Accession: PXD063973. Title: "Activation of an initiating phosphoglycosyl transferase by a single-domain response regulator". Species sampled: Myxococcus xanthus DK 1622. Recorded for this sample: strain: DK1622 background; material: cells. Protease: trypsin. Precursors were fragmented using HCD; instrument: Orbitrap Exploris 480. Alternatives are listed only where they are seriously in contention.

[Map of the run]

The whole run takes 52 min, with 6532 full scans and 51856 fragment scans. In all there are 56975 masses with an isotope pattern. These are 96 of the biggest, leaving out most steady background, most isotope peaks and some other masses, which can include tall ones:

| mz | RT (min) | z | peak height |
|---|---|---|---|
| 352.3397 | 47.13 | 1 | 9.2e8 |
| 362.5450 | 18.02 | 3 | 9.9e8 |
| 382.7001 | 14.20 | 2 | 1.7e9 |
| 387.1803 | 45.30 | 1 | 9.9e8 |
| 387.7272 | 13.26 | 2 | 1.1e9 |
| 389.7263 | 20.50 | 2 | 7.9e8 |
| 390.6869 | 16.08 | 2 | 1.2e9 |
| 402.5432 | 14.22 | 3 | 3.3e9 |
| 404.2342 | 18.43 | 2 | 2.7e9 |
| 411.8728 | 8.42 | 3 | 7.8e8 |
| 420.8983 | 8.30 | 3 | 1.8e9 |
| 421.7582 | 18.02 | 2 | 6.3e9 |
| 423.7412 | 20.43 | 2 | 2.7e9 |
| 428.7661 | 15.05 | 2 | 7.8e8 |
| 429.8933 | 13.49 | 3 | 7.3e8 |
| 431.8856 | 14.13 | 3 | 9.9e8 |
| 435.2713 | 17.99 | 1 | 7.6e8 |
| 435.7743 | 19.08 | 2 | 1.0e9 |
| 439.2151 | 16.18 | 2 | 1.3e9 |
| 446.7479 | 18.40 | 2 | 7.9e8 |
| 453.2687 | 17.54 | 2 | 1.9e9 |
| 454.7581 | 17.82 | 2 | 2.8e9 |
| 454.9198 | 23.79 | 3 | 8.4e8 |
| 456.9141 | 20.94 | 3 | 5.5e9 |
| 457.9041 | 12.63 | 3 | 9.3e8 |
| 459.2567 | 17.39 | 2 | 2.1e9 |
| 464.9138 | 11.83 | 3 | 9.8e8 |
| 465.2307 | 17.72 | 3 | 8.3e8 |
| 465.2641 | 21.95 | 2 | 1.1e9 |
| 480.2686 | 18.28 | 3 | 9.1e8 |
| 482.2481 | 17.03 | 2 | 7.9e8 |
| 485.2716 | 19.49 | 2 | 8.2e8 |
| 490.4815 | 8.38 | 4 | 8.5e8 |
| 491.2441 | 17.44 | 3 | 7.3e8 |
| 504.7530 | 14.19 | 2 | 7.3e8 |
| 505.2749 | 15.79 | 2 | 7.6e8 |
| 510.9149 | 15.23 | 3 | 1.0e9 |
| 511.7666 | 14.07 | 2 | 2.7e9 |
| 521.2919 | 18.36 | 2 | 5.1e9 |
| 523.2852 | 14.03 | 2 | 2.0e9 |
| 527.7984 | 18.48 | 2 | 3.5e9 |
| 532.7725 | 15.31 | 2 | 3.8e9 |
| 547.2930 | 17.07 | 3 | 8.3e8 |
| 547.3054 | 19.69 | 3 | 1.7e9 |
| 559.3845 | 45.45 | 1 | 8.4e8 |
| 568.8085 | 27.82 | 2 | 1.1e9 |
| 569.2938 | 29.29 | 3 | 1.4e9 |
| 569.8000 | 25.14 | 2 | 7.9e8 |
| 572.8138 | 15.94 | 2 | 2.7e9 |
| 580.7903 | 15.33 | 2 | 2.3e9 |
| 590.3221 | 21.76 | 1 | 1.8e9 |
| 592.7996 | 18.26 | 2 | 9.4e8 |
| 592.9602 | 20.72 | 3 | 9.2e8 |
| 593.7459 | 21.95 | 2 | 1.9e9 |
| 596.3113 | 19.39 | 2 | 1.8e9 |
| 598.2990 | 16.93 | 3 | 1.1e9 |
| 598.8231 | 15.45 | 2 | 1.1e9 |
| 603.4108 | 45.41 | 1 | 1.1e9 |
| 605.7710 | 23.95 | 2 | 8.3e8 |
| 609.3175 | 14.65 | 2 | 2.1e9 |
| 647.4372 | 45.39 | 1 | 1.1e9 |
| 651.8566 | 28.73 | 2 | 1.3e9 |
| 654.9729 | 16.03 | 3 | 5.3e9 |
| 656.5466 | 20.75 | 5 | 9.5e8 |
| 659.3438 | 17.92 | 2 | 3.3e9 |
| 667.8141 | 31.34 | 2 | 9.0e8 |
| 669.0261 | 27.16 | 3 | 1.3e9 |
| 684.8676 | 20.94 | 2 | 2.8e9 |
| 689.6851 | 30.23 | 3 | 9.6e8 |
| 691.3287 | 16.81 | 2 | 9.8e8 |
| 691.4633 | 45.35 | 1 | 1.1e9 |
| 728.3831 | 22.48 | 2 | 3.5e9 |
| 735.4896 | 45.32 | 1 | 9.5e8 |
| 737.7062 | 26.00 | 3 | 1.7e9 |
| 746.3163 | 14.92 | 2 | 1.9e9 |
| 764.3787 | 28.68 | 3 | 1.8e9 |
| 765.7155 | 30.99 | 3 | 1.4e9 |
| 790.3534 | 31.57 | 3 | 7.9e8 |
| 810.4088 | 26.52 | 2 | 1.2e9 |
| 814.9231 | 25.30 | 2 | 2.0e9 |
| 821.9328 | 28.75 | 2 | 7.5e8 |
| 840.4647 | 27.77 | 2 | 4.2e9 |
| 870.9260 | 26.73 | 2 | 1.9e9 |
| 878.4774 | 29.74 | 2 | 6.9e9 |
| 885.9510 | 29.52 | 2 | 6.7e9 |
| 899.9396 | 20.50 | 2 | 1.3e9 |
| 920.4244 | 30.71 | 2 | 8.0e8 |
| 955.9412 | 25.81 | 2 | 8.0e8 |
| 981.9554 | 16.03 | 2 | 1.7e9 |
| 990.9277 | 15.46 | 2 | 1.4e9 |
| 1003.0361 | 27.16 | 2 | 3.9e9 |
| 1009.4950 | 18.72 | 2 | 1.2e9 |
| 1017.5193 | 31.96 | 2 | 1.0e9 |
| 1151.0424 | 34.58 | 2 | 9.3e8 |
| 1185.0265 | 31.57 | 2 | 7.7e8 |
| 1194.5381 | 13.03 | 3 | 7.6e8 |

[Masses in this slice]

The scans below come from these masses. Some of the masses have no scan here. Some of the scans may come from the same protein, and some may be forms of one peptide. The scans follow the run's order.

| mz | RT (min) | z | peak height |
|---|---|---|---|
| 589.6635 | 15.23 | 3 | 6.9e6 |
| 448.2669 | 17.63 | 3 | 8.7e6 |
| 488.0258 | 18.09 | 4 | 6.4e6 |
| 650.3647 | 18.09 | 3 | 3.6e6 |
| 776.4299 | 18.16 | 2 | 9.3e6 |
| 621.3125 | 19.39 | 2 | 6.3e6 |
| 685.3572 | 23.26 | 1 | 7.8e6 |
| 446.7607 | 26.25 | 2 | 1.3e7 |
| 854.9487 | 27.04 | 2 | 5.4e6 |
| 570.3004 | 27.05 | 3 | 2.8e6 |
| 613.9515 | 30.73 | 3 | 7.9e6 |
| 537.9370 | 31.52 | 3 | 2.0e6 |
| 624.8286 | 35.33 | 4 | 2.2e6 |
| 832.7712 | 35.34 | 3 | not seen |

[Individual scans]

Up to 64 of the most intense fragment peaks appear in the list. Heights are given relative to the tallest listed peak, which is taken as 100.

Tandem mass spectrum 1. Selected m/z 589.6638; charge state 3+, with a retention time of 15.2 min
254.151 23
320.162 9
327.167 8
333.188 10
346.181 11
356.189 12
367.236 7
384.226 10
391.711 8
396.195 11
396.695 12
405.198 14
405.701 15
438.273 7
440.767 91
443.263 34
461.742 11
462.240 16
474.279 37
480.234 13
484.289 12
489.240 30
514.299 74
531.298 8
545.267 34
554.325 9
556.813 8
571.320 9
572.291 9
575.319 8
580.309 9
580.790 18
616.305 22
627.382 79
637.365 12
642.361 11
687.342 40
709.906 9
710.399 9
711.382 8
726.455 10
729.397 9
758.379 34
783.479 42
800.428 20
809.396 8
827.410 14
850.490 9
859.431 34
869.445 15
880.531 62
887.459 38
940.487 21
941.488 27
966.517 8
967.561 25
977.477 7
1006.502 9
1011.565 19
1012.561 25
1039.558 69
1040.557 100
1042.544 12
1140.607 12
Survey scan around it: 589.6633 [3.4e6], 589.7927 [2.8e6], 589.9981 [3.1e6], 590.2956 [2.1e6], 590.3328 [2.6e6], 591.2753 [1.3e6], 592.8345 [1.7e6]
Assigned peaks:
ion	m/z
y6	627.382
y7 +V	726.455
y8 +G	783.479
y9 +P	880.531
y9^2	440.767
y10 +S	967.561
y10^2	484.289
b5	443.263
b6 +A	514.299
b7 +Q	642.361
b8 +S	729.397
b9 +A	800.428
b10 +S	887.459
b13 +PGV	1140.607
b4-NH3	327.167
b8-H2O	711.382
b8-H2O^2	356.189
b9-H2O^2	391.711
b10-H2O	869.445
b11-H2O	966.517
internal-PGV	254.151
internal-PGVL	367.236
internal-LAAQ	384.226
internal-PGVLA	438.273
Plausible peptides:
  SKAGVAQSASPGVLAAQPK - 99%
Protein: Serine/threonine protein kinase (MXAN_0871, Q1DDZ1)

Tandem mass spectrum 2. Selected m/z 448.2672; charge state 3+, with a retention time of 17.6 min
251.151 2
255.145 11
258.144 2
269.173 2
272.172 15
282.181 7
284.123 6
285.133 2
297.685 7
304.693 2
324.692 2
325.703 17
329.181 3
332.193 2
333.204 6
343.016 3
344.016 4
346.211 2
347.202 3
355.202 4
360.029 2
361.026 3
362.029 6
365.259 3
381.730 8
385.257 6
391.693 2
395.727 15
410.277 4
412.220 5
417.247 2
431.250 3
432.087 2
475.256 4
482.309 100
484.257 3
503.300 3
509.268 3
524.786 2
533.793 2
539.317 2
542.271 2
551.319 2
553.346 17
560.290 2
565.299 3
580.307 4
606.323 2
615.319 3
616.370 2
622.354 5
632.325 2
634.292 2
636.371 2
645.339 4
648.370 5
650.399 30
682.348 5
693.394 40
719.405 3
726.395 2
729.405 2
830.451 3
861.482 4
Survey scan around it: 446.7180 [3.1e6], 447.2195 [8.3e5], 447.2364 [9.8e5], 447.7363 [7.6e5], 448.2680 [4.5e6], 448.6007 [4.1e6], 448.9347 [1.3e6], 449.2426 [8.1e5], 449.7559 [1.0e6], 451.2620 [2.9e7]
Assigned peaks:
ion	m/z
y2 +PR	272.172
y3 +L	385.257
y4 +P	482.309
y5 +A	553.346
y6 +P	650.399
y6^2	325.703
b3 +GPE	284.123
b4 +K	412.220
b5 +P	509.268
b6 +L	622.354
b7 +A	693.394
b7^2	347.202
b8^2 +P	395.727
b9 +A	861.482
b9^2	431.250
y2-NH3	255.145
internal-EK	258.144
internal-PLA	282.181
internal-KPLA	410.277
internal-PEKPLA	636.371
Plausible peptides:
  GPEKPLAPAPLPR - 99%
Protein: Serine/threonine protein kinase (MXAN_0871, Q1DDZ1)

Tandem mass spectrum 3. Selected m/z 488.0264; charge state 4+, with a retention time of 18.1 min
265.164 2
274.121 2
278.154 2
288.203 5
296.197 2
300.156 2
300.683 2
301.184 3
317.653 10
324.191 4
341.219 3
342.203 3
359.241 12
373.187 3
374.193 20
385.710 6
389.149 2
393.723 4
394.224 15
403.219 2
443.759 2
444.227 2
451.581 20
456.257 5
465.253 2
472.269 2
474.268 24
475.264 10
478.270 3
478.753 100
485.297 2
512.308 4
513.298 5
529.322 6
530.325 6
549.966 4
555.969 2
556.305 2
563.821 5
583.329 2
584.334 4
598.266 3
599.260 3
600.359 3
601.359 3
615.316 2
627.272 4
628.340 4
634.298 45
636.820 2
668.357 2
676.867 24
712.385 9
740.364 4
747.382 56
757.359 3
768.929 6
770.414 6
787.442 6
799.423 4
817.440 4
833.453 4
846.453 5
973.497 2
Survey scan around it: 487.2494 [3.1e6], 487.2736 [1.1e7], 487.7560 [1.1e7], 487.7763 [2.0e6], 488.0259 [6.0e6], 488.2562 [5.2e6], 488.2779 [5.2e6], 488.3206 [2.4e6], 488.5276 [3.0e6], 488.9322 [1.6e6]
Assigned peaks:
ion	m/z
y4	485.297
y8^2	456.257
y10^2 +SK	563.821
y11^2 +E	628.340
y12^2 +P	676.867
y12^3	451.581
y13^2 +A	712.385
y13^3	475.264
y14^2 +L	768.929
y15^2 +E	833.453
y15^3	555.969
y12-NH3^2	668.357
y15^3 M+1	556.305
Plausible peptides:
  LAVELAPESKPETVPGRR - 90%
Protein: Serine/threonine protein kinase (MXAN_0871, Q1DDZ1)

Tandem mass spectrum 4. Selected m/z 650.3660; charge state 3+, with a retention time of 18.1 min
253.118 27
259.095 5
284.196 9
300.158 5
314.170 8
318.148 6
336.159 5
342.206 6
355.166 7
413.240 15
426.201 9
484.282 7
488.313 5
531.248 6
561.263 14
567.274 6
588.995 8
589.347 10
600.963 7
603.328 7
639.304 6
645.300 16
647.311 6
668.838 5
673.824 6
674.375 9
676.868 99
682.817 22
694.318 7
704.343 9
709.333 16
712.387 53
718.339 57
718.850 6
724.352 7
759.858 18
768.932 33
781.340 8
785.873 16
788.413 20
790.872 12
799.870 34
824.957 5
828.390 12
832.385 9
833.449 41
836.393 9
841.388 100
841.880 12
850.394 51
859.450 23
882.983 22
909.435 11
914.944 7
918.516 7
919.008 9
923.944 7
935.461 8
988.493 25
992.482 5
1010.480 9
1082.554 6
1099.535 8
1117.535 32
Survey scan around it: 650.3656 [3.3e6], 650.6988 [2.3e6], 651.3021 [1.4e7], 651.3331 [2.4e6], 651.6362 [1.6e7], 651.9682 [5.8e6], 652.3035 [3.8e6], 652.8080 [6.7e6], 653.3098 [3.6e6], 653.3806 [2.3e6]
Same neutral mass as scan 3, in a different charge state and at about the same time. Shared peaks include that scan's y12^2, y13^2, y14^2 and y15^2.
Assigned peaks:
ion	m/z
y12^2	676.868
y13^2 +A	712.387
y14^2 +L	768.932
y15^2 +E	833.449
y16^2 +V	882.983
y16^3	588.995
b3 +LAV	284.196
b4 +E	413.240
internal-AVE	300.158
internal-ELA	314.170
internal-VEL	342.206
Plausible peptides:
  LAVELAPESKPETVPGRR - 90%
Protein: Serine/threonine protein kinase (MXAN_0871, Q1DDZ1)

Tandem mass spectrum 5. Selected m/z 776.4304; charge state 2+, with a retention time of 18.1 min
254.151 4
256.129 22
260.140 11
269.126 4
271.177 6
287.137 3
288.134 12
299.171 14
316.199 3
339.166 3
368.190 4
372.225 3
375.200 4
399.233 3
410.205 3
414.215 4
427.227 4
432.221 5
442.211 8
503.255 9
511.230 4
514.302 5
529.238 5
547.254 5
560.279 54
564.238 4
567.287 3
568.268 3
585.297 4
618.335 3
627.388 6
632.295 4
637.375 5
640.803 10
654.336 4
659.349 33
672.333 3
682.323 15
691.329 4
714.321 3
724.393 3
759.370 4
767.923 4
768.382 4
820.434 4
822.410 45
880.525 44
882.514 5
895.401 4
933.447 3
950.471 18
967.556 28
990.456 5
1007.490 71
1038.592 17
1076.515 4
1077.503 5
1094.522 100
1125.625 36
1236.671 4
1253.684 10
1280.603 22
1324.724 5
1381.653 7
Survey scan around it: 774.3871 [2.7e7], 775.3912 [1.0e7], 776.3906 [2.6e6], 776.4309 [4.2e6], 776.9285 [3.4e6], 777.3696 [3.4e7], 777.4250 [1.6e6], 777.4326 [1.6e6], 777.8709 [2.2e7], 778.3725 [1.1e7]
Compared with scan 1, this peptide measures about 215.12 Da lighter. The peaks in common include scan 1's y6, y9 and y10. Moved by the same mass: scan 1's b6 to 299.171 (b4 here), b7 to 427.227 (b5 here), b9 to 585.297 (b7 here), b10 to 672.333 (b8 here).
Assigned peaks:
ion	m/z
y3 +QPK	372.225
y5 +AA	514.302
y6 +L	627.388
y9 +PGV	880.525
y10 +S	967.556
y11 +A	1038.592
y12 +S	1125.625
y13 +Q	1253.684
y14 +A	1324.724
b4	299.171
b5 +Q	427.227
b7 +SA	585.297
b8 +S	672.333
y13-NH3	1236.671
y13-H2O^2	618.335
b5-NH3	410.205
b7-H2O	567.287
b7-NH3	568.268
a4	271.177
a5	399.233
parent-NH3^2	767.923
internal-PGV	254.151
internal-ASP	256.129
internal-AQS-H2O	269.126
internal-AQS	287.137
internal-AAQP	368.190
Plausible peptides:
  AGVAQSASPGVLAAQPK - 99%
Protein: Serine/threonine protein kinase (MXAN_0871, Q1DDZ1)

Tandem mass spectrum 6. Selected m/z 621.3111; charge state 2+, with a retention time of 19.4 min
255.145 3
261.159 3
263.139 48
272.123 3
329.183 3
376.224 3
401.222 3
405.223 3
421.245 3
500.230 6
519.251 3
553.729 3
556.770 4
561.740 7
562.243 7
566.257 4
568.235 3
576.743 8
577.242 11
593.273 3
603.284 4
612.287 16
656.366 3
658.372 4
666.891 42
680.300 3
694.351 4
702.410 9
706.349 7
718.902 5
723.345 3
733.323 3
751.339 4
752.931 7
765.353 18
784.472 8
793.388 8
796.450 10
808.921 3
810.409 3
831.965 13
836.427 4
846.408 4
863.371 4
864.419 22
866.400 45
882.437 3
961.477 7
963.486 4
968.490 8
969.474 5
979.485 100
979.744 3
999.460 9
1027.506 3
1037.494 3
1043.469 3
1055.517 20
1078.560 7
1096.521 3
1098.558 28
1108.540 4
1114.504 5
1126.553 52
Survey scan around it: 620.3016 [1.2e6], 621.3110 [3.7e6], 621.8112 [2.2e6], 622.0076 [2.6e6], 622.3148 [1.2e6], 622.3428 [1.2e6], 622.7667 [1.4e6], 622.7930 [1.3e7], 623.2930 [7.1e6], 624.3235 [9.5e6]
Assigned peaks:
ion	m/z
y7	765.353
y8 +T	866.400
y9 +L	979.485
y10 +V	1078.560
b2 +YV	263.139
b3 +L	376.224
b8	968.490
b9 +S	1055.517
b10 +A	1126.553
y9-H2O	961.477
b7-NH3	836.427
b9-H2O^2	519.251
b10-H2O	1108.540
a10	1098.558
Plausible peptides:
  YVLTGRYDSAP - 99%
Protein: Streptavidin (P22629, Streptomyces avidinii), a common contaminant

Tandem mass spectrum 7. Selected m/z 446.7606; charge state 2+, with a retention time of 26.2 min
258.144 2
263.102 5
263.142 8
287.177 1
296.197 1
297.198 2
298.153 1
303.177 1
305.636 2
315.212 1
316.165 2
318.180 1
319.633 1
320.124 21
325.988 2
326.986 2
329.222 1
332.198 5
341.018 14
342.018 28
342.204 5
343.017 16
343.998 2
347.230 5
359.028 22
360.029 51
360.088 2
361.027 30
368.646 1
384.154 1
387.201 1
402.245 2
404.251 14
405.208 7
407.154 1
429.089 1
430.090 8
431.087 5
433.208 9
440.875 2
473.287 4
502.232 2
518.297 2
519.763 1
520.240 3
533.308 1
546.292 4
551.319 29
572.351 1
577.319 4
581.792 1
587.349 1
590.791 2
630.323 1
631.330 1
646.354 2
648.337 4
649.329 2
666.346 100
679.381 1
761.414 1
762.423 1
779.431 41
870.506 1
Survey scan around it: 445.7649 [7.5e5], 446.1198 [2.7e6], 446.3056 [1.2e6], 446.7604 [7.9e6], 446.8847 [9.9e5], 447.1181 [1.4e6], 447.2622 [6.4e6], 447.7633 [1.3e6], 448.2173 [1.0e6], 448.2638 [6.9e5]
Assigned peaks:
ion	m/z
y3 +ISK	347.230
y4 +G	404.251
y5 +F	551.319
y6 +D	666.346
y7 +L	779.431
b3 +LLD	342.204
b5 +FG	546.292
y3-H2O	329.222
y5-H2O	533.308
y6-H2O	648.337
y7-H2O	761.414
a5	518.297
internal-GIS	258.144
internal-DF	263.102
internal-FGI	318.180
internal-DFG	320.124
internal-LDFG	433.208
Plausible peptides:
  LLDFGISK - 99%
Protein: Serine/threonine protein kinase (MXAN_0871, Q1DDZ1)

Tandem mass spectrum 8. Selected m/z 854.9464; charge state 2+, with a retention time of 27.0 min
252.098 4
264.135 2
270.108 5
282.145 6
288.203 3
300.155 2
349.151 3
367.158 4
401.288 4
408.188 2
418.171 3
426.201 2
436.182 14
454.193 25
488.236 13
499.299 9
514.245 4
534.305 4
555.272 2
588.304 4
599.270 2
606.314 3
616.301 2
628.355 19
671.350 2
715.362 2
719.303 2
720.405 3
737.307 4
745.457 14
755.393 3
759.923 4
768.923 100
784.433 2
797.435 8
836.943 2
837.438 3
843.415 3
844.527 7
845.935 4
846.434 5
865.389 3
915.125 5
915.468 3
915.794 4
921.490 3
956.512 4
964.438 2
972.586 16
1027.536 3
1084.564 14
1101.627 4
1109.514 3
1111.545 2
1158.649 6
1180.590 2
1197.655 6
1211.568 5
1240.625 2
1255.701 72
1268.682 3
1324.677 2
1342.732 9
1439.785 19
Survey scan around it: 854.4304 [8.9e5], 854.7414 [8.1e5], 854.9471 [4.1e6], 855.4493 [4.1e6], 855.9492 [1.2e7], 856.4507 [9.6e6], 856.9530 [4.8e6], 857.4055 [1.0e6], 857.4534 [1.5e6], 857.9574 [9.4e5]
Assigned peaks:
ion	m/z
y2 +LR	288.203
y3 +L	401.288
y7	745.457
y8 +V	844.527
y10 +GA	972.586
y11 +E	1101.627
y12 +G	1158.649
y13 +P	1255.701
y13^2	628.355
y14 +S	1342.732
y15 +P	1439.785
y16^2 +P	768.923
y17^2 +G	797.435
b3 +N[Deamidated]GP	270.108
b4 +P	367.158
b5 +S	454.193
b8 +PGE	737.307
b11 +GAV	964.438
y16-H2O^2	759.923
b3-H2O	252.098
b4-H2O	349.151
b5-H2O	436.182
b8-H2O	719.303
a5	426.201
parent-H2O^2	845.935
parent-NH3^2	846.434
internal-PPS-H2O	264.135
internal-PPS	282.145
Plausible peptides:
  N[Deamidated]GPPSPGEGAVGSTVLLR - 99%
Protein: Serine/threonine protein kinase (MXAN_0871, Q1DDZ1)

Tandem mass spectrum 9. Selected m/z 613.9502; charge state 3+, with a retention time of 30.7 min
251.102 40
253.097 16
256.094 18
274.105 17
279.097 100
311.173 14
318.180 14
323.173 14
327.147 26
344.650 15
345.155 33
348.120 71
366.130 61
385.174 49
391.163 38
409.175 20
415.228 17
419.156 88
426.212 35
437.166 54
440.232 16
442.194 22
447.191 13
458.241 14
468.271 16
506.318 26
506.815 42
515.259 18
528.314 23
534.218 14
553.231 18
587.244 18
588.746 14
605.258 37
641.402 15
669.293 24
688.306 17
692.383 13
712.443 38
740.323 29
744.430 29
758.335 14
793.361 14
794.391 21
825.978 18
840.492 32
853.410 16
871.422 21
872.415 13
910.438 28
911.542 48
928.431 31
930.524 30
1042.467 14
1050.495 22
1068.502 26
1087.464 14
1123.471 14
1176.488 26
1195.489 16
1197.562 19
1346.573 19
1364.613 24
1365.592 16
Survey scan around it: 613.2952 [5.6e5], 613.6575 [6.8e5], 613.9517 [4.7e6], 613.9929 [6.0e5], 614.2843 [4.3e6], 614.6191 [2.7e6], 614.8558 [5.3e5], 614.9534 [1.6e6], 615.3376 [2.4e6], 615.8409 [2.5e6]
Assigned peaks:
ion	m/z
b2 +YD	279.097
b3 +S	366.130
b4 +A	437.166
b5 +P	534.218
b6 +A	605.258
b15	1364.613
y4-H2O	458.241
y5-H2O	515.259
b3-H2O	348.120
b4-H2O	419.156
b6-H2O	587.244
b13-H2O	1176.488
b15-H2O	1346.573
a2	251.102
a4	409.175
internal-DSA-H2O	256.094
internal-DSA	274.105
internal-GWT-H2O	327.147
internal-GWT	345.155
internal-PATD	385.174
internal-PATDG	442.194
Plausible peptides:
  YDSAPATDGSGTALGWTVA - 80%
  anything else - 20%
Protein: Streptavidin (P22629, Streptomyces avidinii), a common contaminant, if the peptide is right

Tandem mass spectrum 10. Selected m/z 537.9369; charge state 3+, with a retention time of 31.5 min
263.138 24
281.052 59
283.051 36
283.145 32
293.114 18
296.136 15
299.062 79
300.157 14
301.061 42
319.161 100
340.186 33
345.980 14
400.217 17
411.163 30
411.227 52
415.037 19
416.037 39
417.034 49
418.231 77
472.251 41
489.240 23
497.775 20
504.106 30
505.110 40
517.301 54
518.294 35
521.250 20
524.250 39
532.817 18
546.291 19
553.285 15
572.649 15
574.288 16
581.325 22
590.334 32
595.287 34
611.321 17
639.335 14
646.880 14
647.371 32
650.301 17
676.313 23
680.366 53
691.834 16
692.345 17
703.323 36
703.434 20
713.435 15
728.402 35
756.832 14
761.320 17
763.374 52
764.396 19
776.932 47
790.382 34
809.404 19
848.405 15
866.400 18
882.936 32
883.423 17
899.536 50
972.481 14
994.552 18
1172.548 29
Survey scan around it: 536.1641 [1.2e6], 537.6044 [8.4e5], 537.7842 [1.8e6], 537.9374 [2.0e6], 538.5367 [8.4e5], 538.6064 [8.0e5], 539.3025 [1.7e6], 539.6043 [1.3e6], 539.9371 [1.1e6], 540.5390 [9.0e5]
Assigned peaks: none
Plausible peptides: not identified

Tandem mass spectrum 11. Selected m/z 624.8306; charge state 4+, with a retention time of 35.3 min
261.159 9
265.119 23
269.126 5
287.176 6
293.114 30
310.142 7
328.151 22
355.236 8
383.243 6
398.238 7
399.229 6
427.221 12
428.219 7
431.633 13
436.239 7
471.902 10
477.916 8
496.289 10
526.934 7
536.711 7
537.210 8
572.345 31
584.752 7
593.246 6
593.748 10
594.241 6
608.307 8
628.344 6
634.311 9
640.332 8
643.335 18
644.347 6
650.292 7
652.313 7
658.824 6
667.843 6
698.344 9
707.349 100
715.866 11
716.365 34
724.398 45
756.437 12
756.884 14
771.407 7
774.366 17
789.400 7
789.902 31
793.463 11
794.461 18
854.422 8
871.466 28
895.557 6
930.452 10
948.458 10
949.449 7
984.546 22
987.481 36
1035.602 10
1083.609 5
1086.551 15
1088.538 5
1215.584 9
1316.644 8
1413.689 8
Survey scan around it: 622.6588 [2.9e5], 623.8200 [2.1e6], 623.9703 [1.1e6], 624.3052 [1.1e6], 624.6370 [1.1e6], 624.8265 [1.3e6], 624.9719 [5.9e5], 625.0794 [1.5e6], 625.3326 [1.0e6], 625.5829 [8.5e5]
Assigned peaks:
ion	m/z
y3 +HVK	383.243
y5 +ME	643.335
y6 +M	774.366
y8 +GV	930.452
y9 +G	987.481
y10 +V	1086.551
y11 +E	1215.584
y11^2	608.307
y12 +T	1316.644
y12^2	658.824
y13 +P	1413.689
y13^2	707.349
y13^3	471.902
y14^2 +V	756.884
b7	724.398
b8 +F	871.466
b8^2	436.239
b9 +L	984.546
b10 +V	1083.609
y7-H2O^2	428.219
y13-H2O^2	698.344
internal-FL	261.159
internal-PGN	269.126
internal-PTE-H2O	310.142
internal-PTE	328.151
internal-VPTE	427.221
internal-PGNVFL	628.344
Plausible peptides:
  DLKPGNVFLVPTEVGGVMMEHVK - 99%
Protein: Serine/threonine protein kinase (MXAN_0871, Q1DDZ1)

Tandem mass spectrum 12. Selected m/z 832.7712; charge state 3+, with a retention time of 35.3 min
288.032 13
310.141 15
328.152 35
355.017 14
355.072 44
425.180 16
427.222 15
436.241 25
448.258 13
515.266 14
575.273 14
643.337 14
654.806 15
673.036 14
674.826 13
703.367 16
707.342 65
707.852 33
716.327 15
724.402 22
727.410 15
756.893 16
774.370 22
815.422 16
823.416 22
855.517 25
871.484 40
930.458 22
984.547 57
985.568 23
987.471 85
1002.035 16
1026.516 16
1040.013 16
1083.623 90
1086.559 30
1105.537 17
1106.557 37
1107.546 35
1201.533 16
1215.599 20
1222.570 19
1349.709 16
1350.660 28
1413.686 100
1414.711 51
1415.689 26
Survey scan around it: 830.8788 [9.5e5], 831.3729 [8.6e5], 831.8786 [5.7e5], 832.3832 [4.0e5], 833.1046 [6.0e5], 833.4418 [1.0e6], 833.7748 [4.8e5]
Same neutral mass as scan 11, at another charge and at about the same time. The peaks in common include that scan's y6, y8, y9, y10, y11, y13, y13^2 and y14^2.
Assigned peaks:
ion	m/z
y6	774.370
y8 +GV	930.458
y9 +G	987.471
y10 +V	1086.559
y11 +E	1215.599
y13 +PT	1413.686
y13^2	707.342
y14^2 +V	756.893
b7	724.402
b8 +F	871.484
b8^2	436.241
b9 +L	984.547
b10 +V	1083.623
internal-PTE-H2O	310.141
internal-PTE	328.152
internal-VPTE	427.222
internal-PGNVF	515.266
Plausible peptides:
  DLKPGNVFLVPTEVGGVMMEHVK - 90%
Protein: Serine/threonine protein kinase (MXAN_0871, Q1DDZ1)

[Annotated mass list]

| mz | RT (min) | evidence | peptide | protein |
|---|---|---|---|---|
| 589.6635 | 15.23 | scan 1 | SKAGVAQSASPGVLAAQPK | Serine/threonine protein kinase (Q1DDZ1) |
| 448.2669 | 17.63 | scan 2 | GPEKPLAPAPLPR | Serine/threonine protein kinase (Q1DDZ1) |
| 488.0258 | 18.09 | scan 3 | LAVELAPESKPETVPGRR | Serine/threonine protein kinase (Q1DDZ1) |
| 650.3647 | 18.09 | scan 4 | LAVELAPESKPETVPGRR | Serine/threonine protein kinase (Q1DDZ1) |
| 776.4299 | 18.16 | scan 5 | AGVAQSASPGVLAAQPK | Serine/threonine protein kinase (Q1DDZ1) |
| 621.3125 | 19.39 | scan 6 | YVLTGRYDSAP | Streptavidin (P22629) of Streptomyces avidinii, a contaminant |
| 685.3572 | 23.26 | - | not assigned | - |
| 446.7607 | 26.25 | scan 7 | LLDFGISK | Serine/threonine protein kinase (Q1DDZ1) |
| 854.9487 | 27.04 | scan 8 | N[Deamidated]GPPSPGEGAVGSTVLLR | Serine/threonine protein kinase (Q1DDZ1) |
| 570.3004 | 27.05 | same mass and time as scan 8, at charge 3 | N[Deamidated]GPPSPGEGAVGSTVLLR | Serine/threonine protein kinase (Q1DDZ1) |
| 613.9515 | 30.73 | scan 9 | YDSAPATDGSGTALGWTVA (uncertain) | Streptavidin (P22629) of Streptomyces avidinii, a contaminant, if the peptide is right |
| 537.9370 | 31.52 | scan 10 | not assigned | - |
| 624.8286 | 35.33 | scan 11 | DLKPGNVFLVPTEVGGVMMEHVK | Serine/threonine protein kinase (Q1DDZ1) |
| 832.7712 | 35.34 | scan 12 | DLKPGNVFLVPTEVGGVMMEHVK | Serine/threonine protein kinase (Q1DDZ1) |

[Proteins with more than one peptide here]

- Scans 1, 2, 3, 4, 5, 7, 8, 11 and 12: 7 peptides of Serine/threonine protein kinase (MXAN_0871, Q1DDZ1). These scans cover residues 143-173, 309-326, 442-454 and 500-536 of its 580 residues.